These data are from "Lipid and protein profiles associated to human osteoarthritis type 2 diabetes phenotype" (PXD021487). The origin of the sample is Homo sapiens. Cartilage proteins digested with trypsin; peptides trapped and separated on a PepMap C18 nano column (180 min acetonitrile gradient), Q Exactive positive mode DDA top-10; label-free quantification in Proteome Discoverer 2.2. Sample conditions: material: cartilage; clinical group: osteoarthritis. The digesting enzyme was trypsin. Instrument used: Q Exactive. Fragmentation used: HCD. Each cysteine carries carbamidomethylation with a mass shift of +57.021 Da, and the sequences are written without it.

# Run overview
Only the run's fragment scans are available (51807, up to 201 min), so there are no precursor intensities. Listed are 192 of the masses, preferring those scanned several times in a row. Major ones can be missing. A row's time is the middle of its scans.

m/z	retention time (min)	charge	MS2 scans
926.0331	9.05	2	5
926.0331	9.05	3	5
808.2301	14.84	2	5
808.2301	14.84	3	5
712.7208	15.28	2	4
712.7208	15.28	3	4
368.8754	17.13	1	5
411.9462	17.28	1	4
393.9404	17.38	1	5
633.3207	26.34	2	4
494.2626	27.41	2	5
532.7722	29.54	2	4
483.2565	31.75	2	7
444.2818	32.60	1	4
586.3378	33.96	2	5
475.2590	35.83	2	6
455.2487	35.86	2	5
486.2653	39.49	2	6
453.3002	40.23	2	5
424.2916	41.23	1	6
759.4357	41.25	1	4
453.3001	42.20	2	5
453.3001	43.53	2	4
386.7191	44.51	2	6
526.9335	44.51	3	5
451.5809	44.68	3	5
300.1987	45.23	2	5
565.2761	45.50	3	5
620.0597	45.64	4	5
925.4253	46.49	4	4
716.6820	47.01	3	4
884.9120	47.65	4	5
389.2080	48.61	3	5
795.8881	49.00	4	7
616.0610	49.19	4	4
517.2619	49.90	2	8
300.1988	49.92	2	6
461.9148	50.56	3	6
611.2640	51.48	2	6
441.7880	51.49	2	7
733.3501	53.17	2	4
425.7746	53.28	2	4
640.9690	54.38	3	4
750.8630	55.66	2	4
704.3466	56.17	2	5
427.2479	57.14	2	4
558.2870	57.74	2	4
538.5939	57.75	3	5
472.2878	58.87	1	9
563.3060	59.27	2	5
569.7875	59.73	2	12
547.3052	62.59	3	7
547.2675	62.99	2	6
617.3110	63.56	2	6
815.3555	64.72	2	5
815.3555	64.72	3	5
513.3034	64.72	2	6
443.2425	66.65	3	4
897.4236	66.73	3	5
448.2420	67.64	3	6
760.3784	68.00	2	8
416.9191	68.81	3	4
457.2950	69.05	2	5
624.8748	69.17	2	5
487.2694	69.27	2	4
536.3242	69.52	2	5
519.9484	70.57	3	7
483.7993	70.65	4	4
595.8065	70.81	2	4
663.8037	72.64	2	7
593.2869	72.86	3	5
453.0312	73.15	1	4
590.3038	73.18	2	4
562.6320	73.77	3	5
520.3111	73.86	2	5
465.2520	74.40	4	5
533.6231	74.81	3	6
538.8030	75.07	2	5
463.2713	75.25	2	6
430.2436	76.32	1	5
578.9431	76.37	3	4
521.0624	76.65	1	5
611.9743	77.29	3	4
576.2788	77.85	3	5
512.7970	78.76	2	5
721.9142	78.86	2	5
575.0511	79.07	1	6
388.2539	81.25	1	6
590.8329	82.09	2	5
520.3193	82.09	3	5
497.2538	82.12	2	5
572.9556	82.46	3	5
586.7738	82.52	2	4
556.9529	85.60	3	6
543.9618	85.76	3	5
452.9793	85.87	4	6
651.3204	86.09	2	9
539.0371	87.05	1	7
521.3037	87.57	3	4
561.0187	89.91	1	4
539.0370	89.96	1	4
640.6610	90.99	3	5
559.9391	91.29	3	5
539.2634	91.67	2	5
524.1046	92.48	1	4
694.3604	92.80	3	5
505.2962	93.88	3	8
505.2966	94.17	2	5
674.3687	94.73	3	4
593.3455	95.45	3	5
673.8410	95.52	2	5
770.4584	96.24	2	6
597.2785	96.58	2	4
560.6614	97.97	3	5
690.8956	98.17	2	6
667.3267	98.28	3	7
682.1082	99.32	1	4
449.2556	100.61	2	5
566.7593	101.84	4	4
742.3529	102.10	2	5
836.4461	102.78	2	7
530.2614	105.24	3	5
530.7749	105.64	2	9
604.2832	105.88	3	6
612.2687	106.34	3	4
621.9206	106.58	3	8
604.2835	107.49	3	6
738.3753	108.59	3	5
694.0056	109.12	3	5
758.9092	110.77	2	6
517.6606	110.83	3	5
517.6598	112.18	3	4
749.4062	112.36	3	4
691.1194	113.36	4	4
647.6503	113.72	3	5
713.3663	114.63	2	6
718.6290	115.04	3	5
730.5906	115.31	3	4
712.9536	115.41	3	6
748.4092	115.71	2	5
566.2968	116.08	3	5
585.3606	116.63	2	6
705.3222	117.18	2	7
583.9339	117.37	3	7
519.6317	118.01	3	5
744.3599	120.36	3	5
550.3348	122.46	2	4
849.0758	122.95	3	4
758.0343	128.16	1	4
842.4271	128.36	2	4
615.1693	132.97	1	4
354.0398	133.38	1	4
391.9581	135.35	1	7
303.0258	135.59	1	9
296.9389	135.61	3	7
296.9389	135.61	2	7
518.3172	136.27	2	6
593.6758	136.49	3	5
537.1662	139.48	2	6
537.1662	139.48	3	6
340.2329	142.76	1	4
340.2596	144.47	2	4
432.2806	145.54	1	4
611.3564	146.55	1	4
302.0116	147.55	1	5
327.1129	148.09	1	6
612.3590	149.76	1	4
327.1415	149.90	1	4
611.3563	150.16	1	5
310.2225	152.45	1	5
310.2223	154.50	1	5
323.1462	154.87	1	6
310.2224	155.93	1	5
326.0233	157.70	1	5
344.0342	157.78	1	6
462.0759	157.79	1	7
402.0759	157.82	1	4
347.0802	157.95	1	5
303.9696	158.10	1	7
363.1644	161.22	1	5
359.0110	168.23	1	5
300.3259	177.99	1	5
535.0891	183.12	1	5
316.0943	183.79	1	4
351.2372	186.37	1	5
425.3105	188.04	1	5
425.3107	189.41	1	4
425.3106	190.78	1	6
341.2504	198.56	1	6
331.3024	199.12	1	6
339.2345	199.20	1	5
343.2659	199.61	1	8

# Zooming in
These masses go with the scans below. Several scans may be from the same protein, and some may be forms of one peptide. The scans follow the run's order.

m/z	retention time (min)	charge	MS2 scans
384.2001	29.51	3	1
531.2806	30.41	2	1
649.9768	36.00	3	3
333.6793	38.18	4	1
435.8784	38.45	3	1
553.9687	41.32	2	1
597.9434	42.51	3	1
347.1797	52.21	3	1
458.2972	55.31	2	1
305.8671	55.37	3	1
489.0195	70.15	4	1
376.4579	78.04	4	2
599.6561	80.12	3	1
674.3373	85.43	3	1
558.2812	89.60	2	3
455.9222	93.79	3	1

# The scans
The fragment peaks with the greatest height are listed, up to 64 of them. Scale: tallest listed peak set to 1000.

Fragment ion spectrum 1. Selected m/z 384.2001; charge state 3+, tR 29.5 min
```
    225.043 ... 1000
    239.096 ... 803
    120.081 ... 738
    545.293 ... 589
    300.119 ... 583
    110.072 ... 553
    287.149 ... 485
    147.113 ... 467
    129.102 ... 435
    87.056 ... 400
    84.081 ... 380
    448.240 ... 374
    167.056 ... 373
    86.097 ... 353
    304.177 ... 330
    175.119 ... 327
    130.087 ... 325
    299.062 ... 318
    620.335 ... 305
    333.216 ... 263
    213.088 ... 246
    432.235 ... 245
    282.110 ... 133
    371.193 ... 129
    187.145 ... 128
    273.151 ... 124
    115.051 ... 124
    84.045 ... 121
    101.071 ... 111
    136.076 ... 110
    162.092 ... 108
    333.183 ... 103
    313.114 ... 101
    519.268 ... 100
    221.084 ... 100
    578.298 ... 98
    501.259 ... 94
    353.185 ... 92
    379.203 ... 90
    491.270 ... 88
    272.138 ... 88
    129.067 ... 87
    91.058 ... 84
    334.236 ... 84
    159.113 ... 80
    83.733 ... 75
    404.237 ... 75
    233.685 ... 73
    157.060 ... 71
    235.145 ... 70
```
Assignments: 147.113 (y1 +K), 333.216 (y3 +SV), 448.240 (y4 +D), 545.293 (y5 +P), 273.151 (y5++), 304.177 (b2 +FR), 432.235 (b3 +Q), 519.268 (b4 +S), 129.102 (y1-H2O), 130.087 (y1-NH3), 287.149 (b2-NH3), 501.259 (b4-H2O), 404.237 (a3), 491.270 (a4), 282.110 (SPD-H2O internal), 300.119 (SPD internal), 84.045 (immonium Q-NH3), 84.081 (immonium K-NH3), 101.071 (immonium Q), 120.081 (immonium F)
Proposed peptide: FRQSSPDSVK, probability 0.99
From: Collagen alpha-3(VI) chain (COL6A3, P12111)

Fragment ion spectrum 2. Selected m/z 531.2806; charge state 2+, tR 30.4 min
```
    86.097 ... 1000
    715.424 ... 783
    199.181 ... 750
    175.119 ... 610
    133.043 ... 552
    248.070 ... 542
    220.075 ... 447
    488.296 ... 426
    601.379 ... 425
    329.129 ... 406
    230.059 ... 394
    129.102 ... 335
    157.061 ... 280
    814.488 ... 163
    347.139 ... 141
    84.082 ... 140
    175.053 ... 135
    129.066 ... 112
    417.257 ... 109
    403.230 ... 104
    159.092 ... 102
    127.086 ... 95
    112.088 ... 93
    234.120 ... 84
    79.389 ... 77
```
Assignments: 175.119 (y1 +R), 417.257 (y3 +NK), 488.296 (y4 +A), 601.379 (y5 +L), 715.424 (y6 +N), 814.488 (y7 +V), 248.070 (b2 +CS), 347.139 (b3 +V), 230.059 (b2-H2O), 329.129 (b3-H2O), 133.043 (a1), 220.075 (a2), 84.082 (immonium K-NH3), 86.097 (immonium L/I), 112.088 (immonium R-NH3)
Proposed peptide: CSVNLANKR, probability 0.99
From: Isoform 1 of Four and a half LIM domains protein 1 (FHL1, Q13642-1) (or a close relative)

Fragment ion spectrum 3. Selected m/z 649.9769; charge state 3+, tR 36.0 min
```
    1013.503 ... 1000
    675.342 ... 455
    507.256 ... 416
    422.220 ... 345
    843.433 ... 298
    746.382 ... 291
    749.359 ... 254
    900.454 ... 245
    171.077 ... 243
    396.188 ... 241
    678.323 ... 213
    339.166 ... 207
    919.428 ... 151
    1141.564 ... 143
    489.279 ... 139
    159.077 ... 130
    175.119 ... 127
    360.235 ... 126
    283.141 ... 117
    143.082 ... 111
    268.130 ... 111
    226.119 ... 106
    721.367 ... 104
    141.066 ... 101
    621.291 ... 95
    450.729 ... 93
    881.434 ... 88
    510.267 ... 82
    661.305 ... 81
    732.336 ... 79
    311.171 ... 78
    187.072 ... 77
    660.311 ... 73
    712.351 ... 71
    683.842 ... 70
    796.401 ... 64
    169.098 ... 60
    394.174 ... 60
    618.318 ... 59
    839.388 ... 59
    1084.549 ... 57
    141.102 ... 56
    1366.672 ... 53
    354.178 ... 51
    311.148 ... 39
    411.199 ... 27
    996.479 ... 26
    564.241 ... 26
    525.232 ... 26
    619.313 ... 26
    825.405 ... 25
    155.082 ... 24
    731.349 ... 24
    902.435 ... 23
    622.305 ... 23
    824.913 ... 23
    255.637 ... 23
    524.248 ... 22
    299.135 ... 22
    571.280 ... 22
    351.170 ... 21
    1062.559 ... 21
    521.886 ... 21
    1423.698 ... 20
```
Assignments: 175.119 (y1 +R), 360.235 (y3 +GK), 489.279 (y4 +E), 618.318 (y5 +E), 675.342 (y6 +G), 1013.503 (y10), 507.256 (y10++), 881.434 (y19++), 187.072 (b2 +GE), 996.479 (y10-NH3), 159.077 (a2), 226.119 (AGP internal), 283.141 (GPQ internal), 299.135 (GPSG internal), 339.166 (PGPS internal), 354.178 (AGPQ internal), 396.188 (PGPSG internal), 525.232 (PGPSGE internal)
Proposed peptide: GEPGSAGPQGPPGPSGEEGKR, probability 0.90
From: Collagen alpha-2(I) chain (COL1A2, P08123)

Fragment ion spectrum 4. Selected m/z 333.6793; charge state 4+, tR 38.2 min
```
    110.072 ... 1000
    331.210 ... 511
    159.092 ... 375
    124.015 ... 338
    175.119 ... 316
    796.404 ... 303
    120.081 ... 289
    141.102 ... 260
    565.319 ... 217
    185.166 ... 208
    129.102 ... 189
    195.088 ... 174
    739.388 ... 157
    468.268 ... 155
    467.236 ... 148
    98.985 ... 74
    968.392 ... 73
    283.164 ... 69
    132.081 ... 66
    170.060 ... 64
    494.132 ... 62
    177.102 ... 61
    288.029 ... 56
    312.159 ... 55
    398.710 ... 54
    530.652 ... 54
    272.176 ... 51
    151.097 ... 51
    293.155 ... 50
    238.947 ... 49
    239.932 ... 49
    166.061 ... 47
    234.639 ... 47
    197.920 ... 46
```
Assignments: 175.119 (y1 +R), 331.210 (y3 +GV), 468.268 (y4 +H), 234.639 (y4++), 565.319 (y5 +P), 283.164 (y5++), 739.388 (y7 +SS), 796.404 (y8 +G), 398.710 (y8++), 467.236 (y9++ +H), 185.166 (a2), 195.088 (HG internal), 110.072 (immonium H), 159.092 (immonium W)
Proposed peptide: VIWHGSSPHGVR, probability 0.99
From: Collagen alpha-1(XV) chain (COL15A1, P39059)

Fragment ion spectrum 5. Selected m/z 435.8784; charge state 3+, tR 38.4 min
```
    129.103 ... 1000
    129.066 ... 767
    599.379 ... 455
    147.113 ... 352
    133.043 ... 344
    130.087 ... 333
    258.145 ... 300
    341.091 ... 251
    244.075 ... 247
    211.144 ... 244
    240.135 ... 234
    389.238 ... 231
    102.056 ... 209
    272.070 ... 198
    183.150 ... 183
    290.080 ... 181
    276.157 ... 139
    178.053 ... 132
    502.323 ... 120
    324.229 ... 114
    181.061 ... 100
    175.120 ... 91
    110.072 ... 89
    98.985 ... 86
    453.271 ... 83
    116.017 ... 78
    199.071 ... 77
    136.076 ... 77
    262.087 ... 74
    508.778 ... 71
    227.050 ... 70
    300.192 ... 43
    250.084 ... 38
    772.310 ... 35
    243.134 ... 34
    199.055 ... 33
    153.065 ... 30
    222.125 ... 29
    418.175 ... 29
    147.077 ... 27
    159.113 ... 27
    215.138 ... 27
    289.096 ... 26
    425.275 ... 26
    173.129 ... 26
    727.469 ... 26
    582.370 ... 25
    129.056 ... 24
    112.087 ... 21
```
Assignments: 147.113 (y1 +K), 276.157 (y2 +E), 389.238 (y3 +L), 502.323 (y4 +L), 599.379 (y5 +P), 300.192 (y5++), 727.469 (y6 +K), 508.778 (y8++ +CE), 290.080 (b2 +EC), 129.103 (y1-H2O), 130.087 (y1-NH3), 258.145 (y2-H2O), 272.070 (b2-H2O), 102.056 (a1), 262.087 (a2), 324.229 (PLL internal), 418.175 (CEK internal), 453.271 (PLLE internal), 133.043 (immonium C(cam))
Proposed peptide: ECCEKPLLEK, probability 0.99
From: Albumin (ALB, P02768)

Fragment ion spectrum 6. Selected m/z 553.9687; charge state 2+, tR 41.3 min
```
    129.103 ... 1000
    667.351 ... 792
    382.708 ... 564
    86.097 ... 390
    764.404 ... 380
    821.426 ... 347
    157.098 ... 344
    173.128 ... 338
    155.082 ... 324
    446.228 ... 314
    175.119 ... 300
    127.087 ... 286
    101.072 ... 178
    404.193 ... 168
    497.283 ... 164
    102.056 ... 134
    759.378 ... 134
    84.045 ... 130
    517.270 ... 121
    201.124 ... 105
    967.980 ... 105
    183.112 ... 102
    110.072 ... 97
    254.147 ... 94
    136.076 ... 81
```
Assignments: no ion series assigned
Proposed peptide: unidentified

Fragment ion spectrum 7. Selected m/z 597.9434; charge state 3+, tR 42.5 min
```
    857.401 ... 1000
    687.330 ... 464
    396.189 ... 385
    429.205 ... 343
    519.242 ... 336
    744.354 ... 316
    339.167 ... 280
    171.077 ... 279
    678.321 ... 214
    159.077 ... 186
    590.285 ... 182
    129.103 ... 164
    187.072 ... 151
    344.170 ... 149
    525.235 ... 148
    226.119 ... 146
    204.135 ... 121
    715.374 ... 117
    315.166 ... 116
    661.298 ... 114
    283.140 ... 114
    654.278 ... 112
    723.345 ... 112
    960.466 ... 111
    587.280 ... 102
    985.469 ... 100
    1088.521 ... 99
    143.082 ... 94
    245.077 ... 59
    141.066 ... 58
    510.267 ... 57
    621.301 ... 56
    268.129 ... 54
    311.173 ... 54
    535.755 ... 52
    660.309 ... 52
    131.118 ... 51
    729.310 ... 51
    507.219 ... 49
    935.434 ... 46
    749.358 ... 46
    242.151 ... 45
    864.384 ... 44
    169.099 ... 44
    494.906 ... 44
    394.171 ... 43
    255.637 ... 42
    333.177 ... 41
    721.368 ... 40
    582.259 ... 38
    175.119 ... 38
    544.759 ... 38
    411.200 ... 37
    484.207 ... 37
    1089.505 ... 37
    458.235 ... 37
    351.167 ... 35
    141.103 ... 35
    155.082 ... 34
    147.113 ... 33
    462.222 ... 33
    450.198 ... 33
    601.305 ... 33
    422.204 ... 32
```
Compared with scan 3, the neutral mass is about 156.10 Da lighter. Recurring here: scan 3's b2. Moved by the same mass: that scan's y3 to 204.135 (y2 here), y4 to 333.177 (y3 here), y5 to 462.222 (y4 here), y6 to 519.242 (y5 here), y10 to 857.401 (y9 here).
Assignments: 147.113 (y1 +K), 204.135 (y2 +G), 333.177 (y3 +E), 462.222 (y4 +E), 519.242 (y5 +G), 857.401 (y9), 429.205 (y9++), 187.072 (b2 +GE), 1089.505 (b13), 129.103 (y1-H2O), 315.166 (y3-H2O), 159.077 (a2), 226.119 (AGP internal), 283.140 (GPQ internal), 339.167 (PGPS internal), 396.189 (PGPSG internal), 525.235 (PGPSGE internal)
Proposed peptide: GEPGSAGPQGPPGPSGEEGK, probability 0.90
From: Collagen alpha-2(I) chain (COL1A2, P08123)

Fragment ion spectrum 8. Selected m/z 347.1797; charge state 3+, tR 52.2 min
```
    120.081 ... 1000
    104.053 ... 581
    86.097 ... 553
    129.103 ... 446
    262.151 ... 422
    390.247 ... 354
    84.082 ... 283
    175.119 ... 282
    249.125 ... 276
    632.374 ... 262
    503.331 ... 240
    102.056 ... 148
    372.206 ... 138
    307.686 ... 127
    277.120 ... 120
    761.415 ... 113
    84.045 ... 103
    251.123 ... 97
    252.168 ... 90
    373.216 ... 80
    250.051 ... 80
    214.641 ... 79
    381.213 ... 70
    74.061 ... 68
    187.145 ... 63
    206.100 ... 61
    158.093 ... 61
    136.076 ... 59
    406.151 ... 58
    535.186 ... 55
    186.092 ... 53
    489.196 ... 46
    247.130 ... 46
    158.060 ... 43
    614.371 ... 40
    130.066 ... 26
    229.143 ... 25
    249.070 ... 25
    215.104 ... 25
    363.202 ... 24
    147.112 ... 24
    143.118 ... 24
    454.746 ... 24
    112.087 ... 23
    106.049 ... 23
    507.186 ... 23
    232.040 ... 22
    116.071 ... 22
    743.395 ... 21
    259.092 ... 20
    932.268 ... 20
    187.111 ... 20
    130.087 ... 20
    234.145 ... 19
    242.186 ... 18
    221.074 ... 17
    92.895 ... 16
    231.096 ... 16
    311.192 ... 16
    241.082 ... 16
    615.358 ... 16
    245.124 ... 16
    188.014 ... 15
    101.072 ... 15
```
Assignments: 175.119 (y1 +R), 262.151 (y2 +S), 390.247 (y3 +K), 503.331 (y4 +L), 252.168 (y4++), 632.374 (y5 +E), 761.415 (y6 +E), 381.213 (y6++), 454.746 (y7++ +F), 158.093 (y1-NH3), 245.124 (y2-NH3), 373.216 (y3-NH3), 187.111 (y3-NH3++), 307.686 (y5-H2O++), 372.206 (y6-H2O++), 251.123 (a2), 231.096 (EE-CO internal), 241.082 (EE-H2O internal), 242.186 (LK internal), 249.125 (FE-CO internal), 259.092 (EE internal), 277.120 (FE internal), 84.045 (immonium E-H2O), 84.082 (immonium K-NH3), 86.097 (immonium L/I), 102.056 (immonium E), 104.053 (immonium M), 112.087 (immonium R-NH3), 120.081 (immonium F)
Proposed peptide: MFEELKSR, probability 0.99
From: Tetranectin (CLEC3B, P05452)

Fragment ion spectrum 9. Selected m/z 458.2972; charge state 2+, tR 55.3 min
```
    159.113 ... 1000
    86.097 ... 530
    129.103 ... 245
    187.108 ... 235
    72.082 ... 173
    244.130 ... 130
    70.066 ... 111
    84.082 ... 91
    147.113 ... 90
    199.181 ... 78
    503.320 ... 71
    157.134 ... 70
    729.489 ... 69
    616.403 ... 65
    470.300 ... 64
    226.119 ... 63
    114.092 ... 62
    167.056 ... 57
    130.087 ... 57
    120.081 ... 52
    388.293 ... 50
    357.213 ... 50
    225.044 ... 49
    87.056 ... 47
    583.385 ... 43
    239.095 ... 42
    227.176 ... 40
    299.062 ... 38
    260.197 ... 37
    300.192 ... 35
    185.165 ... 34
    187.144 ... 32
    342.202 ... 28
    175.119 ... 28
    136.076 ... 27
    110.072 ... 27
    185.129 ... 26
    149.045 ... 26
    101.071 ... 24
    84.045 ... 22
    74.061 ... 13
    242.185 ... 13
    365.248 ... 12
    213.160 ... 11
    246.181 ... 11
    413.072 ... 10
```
Assignments: 147.113 (y1 +K), 260.197 (y2 +I), 388.293 (y3 +K), 503.320 (y4 +D), 616.403 (y5 +L), 729.489 (y6 +L), 365.248 (y6++), 187.108 (b2 +SV), 300.192 (b3 +L), 129.103 (y1-H2O), 130.087 (y1-NH3), 242.185 (y2-H2O), 159.113 (a2), 185.165 (VL-CO internal), 199.181 (LL-CO internal), 213.160 (VL internal), 227.176 (LL internal), 244.130 (DK internal), 342.202 (LLD internal), 357.213 (LDK internal), 470.300 (LLDK internal), 72.082 (immonium V), 84.082 (immonium K-NH3), 86.097 (immonium L/I)
Proposed peptide: SVLLDKIK, probability 0.99
From: Collagen alpha-3(VI) chain (COL6A3, P12111)

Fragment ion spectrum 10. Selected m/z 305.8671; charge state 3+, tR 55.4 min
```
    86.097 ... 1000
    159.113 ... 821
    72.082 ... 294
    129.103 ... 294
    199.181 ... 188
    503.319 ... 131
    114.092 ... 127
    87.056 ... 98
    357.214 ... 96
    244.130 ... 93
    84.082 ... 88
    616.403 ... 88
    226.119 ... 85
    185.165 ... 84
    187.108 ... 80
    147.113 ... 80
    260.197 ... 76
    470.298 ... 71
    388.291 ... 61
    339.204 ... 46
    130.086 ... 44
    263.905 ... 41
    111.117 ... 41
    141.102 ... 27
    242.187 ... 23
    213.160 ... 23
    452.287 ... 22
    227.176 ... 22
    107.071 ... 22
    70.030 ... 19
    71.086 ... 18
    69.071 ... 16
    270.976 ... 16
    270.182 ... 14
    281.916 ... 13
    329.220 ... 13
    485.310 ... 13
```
The same neutral mass as scan 9, at another charge and at about the same time. The peaks in common include scan 9's b2, y1, y2, y3, y4 and y5.
Assignments: 147.113 (y1 +K), 260.197 (y2 +I), 388.291 (y3 +K), 503.319 (y4 +D), 616.403 (y5 +L), 187.108 (b2 +SV), 129.103 (y1-H2O), 130.086 (y1-NH3), 242.187 (y2-H2O), 485.310 (y4-H2O), 159.113 (a2), 185.165 (VL-CO internal), 199.181 (LL-CO internal), 213.160 (VL internal), 227.176 (LL internal), 244.130 (DK internal), 357.214 (LDK internal), 470.298 (LLDK internal), 72.082 (immonium V), 84.082 (immonium K-NH3), 86.097 (immonium L/I)
Proposed peptide: SVLLDKIK, probability 0.99
From: Collagen alpha-3(VI) chain (COL6A3, P12111)

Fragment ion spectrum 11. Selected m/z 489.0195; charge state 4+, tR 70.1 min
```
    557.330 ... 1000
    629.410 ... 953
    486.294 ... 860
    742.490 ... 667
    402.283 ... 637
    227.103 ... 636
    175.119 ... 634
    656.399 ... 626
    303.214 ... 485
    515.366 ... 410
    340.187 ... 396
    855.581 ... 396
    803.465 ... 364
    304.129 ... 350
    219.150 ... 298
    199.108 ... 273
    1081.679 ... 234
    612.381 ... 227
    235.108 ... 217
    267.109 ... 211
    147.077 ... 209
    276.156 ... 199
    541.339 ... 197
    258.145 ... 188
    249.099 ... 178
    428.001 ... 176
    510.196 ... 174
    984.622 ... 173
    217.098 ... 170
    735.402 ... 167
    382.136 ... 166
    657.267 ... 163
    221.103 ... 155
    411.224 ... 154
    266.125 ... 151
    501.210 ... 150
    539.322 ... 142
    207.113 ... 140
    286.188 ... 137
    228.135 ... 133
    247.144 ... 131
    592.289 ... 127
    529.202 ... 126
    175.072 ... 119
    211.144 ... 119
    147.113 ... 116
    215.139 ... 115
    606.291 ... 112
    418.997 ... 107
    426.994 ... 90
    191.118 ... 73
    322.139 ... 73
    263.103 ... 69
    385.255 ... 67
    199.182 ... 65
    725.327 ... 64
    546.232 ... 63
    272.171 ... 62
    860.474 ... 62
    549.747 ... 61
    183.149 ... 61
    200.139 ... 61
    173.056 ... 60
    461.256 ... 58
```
Assignments: 175.119 (y1 +R), 303.214 (y2 +K), 402.283 (y3 +V), 515.366 (y4 +L), 629.410 (y5 +N), 742.490 (y6 +L), 855.581 (y7 +I), 984.622 (y8 +E), 1081.679 (y9 +P), 541.339 (y9++), 263.103 (b2 +FD), 529.202 (b4 +EH), 657.267 (b5 +Q), 549.747 (b9++), 606.291 (b10++ +I), 286.188 (y2-NH3), 385.255 (y3-NH3), 612.381 (y5-NH3), 235.108 (a2), 501.210 (a4), 340.187 (PEI internal), 382.136 (DEH internal), 510.196 (DEHQ internal)
Proposed peptide: FDEHQSKPEILNLVKR, probability 0.99
From: Collagen alpha-3(VI) chain (COL6A3, P12111)
Probably mixed in: SSFVAPLEK (2+, m/z 489.27): 147.113 (y1), 175.072 (b2), 276.156 (y2), 322.139 (b3), 486.294 (y4), 557.330 (y5), 656.399 (y6), 803.465 (y7)

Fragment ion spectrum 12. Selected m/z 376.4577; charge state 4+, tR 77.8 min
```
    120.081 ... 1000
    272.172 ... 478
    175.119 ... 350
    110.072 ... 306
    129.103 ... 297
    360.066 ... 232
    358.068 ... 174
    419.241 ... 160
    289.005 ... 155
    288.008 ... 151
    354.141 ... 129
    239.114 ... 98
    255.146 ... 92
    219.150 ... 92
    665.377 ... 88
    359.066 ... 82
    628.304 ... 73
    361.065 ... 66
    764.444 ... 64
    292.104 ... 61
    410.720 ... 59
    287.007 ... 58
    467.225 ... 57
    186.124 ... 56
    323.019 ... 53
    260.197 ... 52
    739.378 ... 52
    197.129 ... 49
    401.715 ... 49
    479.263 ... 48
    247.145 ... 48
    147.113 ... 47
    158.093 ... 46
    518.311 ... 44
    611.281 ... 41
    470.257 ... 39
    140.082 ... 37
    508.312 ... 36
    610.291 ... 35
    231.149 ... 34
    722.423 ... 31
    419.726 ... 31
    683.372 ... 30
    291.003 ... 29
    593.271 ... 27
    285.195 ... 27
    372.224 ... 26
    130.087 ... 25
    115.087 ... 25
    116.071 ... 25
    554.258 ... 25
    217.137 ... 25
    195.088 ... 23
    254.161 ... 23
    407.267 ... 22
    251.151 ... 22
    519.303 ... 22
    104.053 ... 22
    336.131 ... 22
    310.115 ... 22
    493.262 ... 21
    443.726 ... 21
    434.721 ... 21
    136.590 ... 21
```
Assignments: 175.119 (y1 +R), 272.172 (y2 +P), 136.590 (y2++), 419.241 (y3 +F), 518.311 (y4 +V), 665.377 (y5 +F), 764.444 (y6 +V), 239.114 (b2 +HT), 354.141 (b3 +D), 467.225 (b4 +L), 554.258 (b5 +S), 611.281 (b6 +G), 739.378 (b7 +K), 419.726 (b8++ +V), 493.262 (b9++ +F), 158.093 (y1-NH3), 254.161 (y2-H2O), 255.146 (y2-NH3), 336.131 (b3-H2O), 593.271 (b6-H2O), 410.720 (b8-H2O++), 186.124 (GK internal), 219.150 (VF-CO internal), 247.145 (VF internal), 285.195 (GKV internal), 372.224 (SGKV internal), 110.072 (immonium H), 120.081 (immonium F)
Proposed peptide: HTDLSGKVFVFPR, probability 0.99
From: Serum amyloid P-component (APCS, P02743)

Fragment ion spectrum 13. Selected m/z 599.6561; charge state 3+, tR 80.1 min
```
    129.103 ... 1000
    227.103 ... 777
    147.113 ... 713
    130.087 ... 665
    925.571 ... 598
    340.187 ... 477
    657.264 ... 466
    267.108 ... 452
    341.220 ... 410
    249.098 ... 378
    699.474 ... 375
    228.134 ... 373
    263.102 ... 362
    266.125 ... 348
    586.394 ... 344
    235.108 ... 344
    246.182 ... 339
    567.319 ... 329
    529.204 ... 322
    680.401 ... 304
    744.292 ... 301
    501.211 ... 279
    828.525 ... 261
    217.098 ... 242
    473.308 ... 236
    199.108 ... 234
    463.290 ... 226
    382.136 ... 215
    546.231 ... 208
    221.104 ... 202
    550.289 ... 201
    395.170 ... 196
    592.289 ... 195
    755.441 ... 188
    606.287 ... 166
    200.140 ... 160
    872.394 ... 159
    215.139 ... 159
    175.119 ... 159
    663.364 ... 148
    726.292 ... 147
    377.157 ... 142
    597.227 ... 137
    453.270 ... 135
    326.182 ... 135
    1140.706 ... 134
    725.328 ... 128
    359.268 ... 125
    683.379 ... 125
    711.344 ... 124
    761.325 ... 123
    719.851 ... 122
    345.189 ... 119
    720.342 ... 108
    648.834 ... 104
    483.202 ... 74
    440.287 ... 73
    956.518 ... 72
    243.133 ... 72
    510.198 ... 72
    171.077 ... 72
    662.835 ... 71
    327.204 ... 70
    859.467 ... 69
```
Relative to scan 11, the neutral mass is about 156.10 Da lighter. The peaks in common include scan 11's b2, b4, b5 and b10++. Shifted by that mass: scan 11's y2 to 147.113 (y1 here), y3 to 246.182 (y2 here), y4 to 359.268 (y3 here), y5 to 473.308 (y4 here), y6 to 586.394 (y5 here).
Assignments: 147.113 (y1 +K), 246.182 (y2 +V), 359.268 (y3 +L), 473.308 (y4 +N), 586.394 (y5 +L), 699.474 (y6 +I), 828.525 (y7 +E), 925.571 (y8 +P), 463.290 (y8++), 1140.706 (y10 +SK), 263.102 (b2 +FD), 529.204 (b4 +EH), 657.264 (b5 +Q), 744.292 (b6 +S), 872.394 (b7 +K), 606.287 (b10++ +PEI), 662.835 (b11++ +L), 719.851 (b12++ +N), 129.103 (y1-H2O), 130.087 (y1-NH3), 726.292 (b6-H2O), 711.344 (b12-NH3++), 235.108 (a2), 501.211 (a4), 199.108 (PE-CO internal), 200.140 (LN-CO internal), 215.139 (EI-CO internal), 227.103 (PE internal), 228.134 (LN internal), 243.133 (EI internal), 249.098 (EH-H2O internal), 266.125 (HQ internal), 267.108 (EH internal), 327.204 (NLV internal), 340.187 (PEI internal), 341.220 (ILN internal), 377.157 (EHQ-H2O internal), 382.136 (DEH internal), 395.170 (EHQ internal), 440.287 (LNLV internal), 453.270 (PEIL internal), 510.198 (DEHQ internal), 567.319 (PEILN internal), 680.401 (PEILNL internal)
Proposed peptide: FDEHQSKPEILNLVK, probability 0.99
From: Collagen alpha-3(VI) chain (COL6A3, P12111)

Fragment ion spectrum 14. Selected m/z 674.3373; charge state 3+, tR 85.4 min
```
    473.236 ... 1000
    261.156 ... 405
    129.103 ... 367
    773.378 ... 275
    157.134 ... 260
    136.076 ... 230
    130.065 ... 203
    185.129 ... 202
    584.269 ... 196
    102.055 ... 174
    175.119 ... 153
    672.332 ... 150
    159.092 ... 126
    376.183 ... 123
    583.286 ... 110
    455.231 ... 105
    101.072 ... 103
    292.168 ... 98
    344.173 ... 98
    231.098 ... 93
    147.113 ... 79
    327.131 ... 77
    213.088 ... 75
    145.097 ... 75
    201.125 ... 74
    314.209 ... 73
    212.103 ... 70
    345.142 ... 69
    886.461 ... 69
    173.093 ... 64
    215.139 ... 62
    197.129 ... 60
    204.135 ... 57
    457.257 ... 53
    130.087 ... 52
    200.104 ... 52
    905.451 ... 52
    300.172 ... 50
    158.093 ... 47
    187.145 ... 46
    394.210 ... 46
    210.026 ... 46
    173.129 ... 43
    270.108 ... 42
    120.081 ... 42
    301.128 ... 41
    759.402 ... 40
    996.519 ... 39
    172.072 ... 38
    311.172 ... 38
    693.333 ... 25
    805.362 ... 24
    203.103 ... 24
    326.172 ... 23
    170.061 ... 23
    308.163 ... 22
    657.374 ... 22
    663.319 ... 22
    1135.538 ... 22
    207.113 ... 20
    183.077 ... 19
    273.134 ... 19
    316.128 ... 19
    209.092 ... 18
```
Assignments: 147.113 (y1 +K), 204.135 (y2 +G), 261.156 (y3 +G), 376.183 (y4 +D), 473.236 (y5 +P), 672.332 (y7 +AQ), 773.378 (y8 +T), 886.461 (y9 +I), 185.129 (b2 +IA), 905.451 (b7), 1135.538 (b9 +TE), 129.103 (y1-H2O), 130.087 (y1-NH3), 455.231 (y5-H2O), 583.286 (y6-H2O), 584.269 (y6-NH3), 157.134 (a2), 145.097 (TA-CO internal), 173.093 (TA internal), 187.145 (IT-CO internal), 197.129 (IT-H2O internal), 200.104 (AQ internal), 203.103 (ET-CO internal), 213.088 (PD internal), 215.139 (IT internal), 231.098 (ET internal), 270.108 (PDG internal), 273.134 (NW-CO internal), 292.168 (YK internal), 301.128 (NW internal), 316.128 (WE internal), 327.131 (PDGG internal), 101.072 (immonium Q), 102.055 (immonium E), 136.076 (immonium Y), 159.092 (immonium W)
Proposed peptide: IAYKNWETEITAQPDGGK, probability 0.99
From: Tetranectin (CLEC3B, P05452)

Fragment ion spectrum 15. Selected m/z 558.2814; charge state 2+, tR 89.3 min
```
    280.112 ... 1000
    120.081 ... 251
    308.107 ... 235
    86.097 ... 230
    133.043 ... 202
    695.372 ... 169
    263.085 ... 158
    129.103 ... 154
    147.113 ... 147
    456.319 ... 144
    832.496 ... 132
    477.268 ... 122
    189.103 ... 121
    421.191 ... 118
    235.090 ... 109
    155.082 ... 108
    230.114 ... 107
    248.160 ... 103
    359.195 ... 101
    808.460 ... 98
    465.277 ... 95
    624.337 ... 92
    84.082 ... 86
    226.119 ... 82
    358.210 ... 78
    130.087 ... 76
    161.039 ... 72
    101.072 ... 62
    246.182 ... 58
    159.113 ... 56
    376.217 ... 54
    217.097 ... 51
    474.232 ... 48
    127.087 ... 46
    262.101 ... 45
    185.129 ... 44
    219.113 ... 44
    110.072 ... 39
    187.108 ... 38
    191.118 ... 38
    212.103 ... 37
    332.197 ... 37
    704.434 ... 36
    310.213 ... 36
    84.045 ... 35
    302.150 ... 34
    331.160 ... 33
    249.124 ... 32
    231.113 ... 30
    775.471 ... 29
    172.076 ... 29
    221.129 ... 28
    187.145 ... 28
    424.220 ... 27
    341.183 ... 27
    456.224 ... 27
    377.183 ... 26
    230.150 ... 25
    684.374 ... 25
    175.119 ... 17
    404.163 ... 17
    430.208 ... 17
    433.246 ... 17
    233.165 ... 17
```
Assignments: 147.113 (y1 +K), 248.160 (y2 +T), 376.217 (y3 +Q), 477.268 (y4 +T), 624.337 (y5 +F), 695.372 (y6 +A), 808.460 (y7 +L), 308.107 (b2 +CF), 421.191 (b3 +L), 129.103 (y1-H2O), 130.087 (y1-NH3), 230.150 (y2-H2O), 358.210 (y3-H2O), 359.195 (y3-NH3), 133.043 (a1), 280.112 (a2), 185.129 (LA internal), 191.118 (AF-CO internal), 212.103 (TQ-H2O internal), 219.113 (AF internal), 221.129 (FT-CO internal), 230.114 (TQ internal), 231.113 (FT-H2O internal), 249.124 (FT internal), 331.160 (TQT internal), 332.197 (FLA internal), 377.183 (FTQ internal), 433.246 (LAFT internal), 84.045 (immonium Q-NH3), 84.082 (immonium K-NH3), 86.097 (immonium L/I), 101.072 (immonium Q), 120.081 (immonium F)
Proposed peptide: CFLAFTQTK, probability 0.99
From: Tetranectin (CLEC3B, P05452)
Probably mixed in: VSPGAFTPLVK (2+, m/z 558.33): 187.108 (b2), 246.182 (y2), 341.183 (b4), 456.319 (y4), 704.434 (y6), 775.471 (y7), 832.496 (y8)

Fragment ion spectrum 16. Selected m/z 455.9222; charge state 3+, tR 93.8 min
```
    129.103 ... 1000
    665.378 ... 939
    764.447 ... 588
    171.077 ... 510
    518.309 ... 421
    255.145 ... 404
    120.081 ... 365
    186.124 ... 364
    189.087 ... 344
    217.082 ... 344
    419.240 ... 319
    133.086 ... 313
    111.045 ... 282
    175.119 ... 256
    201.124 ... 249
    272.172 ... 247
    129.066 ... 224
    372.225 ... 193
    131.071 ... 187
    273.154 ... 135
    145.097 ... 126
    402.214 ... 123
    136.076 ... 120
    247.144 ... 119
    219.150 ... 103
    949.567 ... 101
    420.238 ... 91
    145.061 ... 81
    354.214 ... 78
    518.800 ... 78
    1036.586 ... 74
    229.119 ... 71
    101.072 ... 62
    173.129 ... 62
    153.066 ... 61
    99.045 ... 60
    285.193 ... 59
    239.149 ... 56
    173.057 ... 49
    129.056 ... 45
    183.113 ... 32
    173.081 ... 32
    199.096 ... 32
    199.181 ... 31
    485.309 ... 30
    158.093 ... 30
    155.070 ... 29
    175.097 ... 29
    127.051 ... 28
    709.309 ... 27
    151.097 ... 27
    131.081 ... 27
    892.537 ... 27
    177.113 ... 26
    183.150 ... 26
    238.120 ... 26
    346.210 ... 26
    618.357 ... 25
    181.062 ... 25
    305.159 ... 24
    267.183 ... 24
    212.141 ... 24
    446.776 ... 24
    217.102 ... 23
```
Against scan 12, this peptide measures about 137.06 Da lighter. Recurring here: scan 12's y1, y2, y3, y4, y5 and y6. Moved by the same mass: that scan's b3 to 217.082 (b2 here).
Assignments: 175.119 (y1 +R), 272.172 (y2 +P), 419.240 (y3 +F), 518.309 (y4 +V), 665.378 (y5 +F), 764.447 (y6 +V), 892.537 (y7 +K), 446.776 (y7++), 949.567 (y8 +G), 1036.586 (y9 +S), 518.800 (y9++), 217.082 (b2 +TD), 158.093 (y1-NH3), 255.145 (y2-NH3), 402.214 (y3-NH3), 189.087 (a2), 127.051 (SG-H2O internal), 145.061 (SG internal), 173.129 (LS-CO internal), 183.113 (LS-H2O internal), 186.124 (GK internal), 201.124 (LS internal), 219.150 (VF-CO internal), 229.119 (DL internal), 247.144 (VF internal), 273.154 (SGK internal), 285.193 (GKV internal), 346.210 (VFV internal), 372.225 (SGKV internal), 120.081 (immonium F)
Proposed peptide: TDLSGKVFVFPR, probability 0.99
From: Serum amyloid P-component (APCS, P02743)

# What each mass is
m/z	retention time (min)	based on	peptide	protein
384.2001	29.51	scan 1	FRQSSPDSVK	COL6A3
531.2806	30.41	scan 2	CSVNLANKR	FHL1 (or a close relative)
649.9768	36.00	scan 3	GEPGSAGPQGPPGPSGEEGKR	COL1A2
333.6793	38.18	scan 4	VIWHGSSPHGVR	COL15A1
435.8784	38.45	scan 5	ECCEKPLLEK	ALB
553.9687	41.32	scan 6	no label	-
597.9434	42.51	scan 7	GEPGSAGPQGPPGPSGEEGK	COL1A2
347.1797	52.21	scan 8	MFEELKSR	CLEC3B
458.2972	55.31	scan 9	SVLLDKIK	COL6A3
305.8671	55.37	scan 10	SVLLDKIK	COL6A3
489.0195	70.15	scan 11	FDEHQSKPEILNLVKR	COL6A3
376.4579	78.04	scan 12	HTDLSGKVFVFPR	APCS
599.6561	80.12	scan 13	FDEHQSKPEILNLVK	COL6A3
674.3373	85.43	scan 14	IAYKNWETEITAQPDGGK	CLEC3B
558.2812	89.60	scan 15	CFLAFTQTK	CLEC3B
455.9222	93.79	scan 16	TDLSGKVFVFPR	APCS

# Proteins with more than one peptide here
- Scans 1, 9, 10, 11 and 13: 4 peptides of Collagen alpha-3(VI) chain (COL6A3, P12111). These scans cover residues 890-905, 1937-1946 and 2467-2474 of its 3177 residues.
- Scans 3 and 7: 2 peptides of Collagen alpha-2(I) chain (COL1A2, P08123). These scans cover residues 361-381 of its 1366 residues.
- Scans 8, 14 and 15: 3 peptides of Tetranectin (CLEC3B, P05452). These scans cover residues 43-50, 81-89 and 152-169 of its 202 residues.
- Scans 12 and 16: 2 peptides of Serum amyloid P-component (APCS, P02743). These scans cover residues 20-32 of its 223 residues.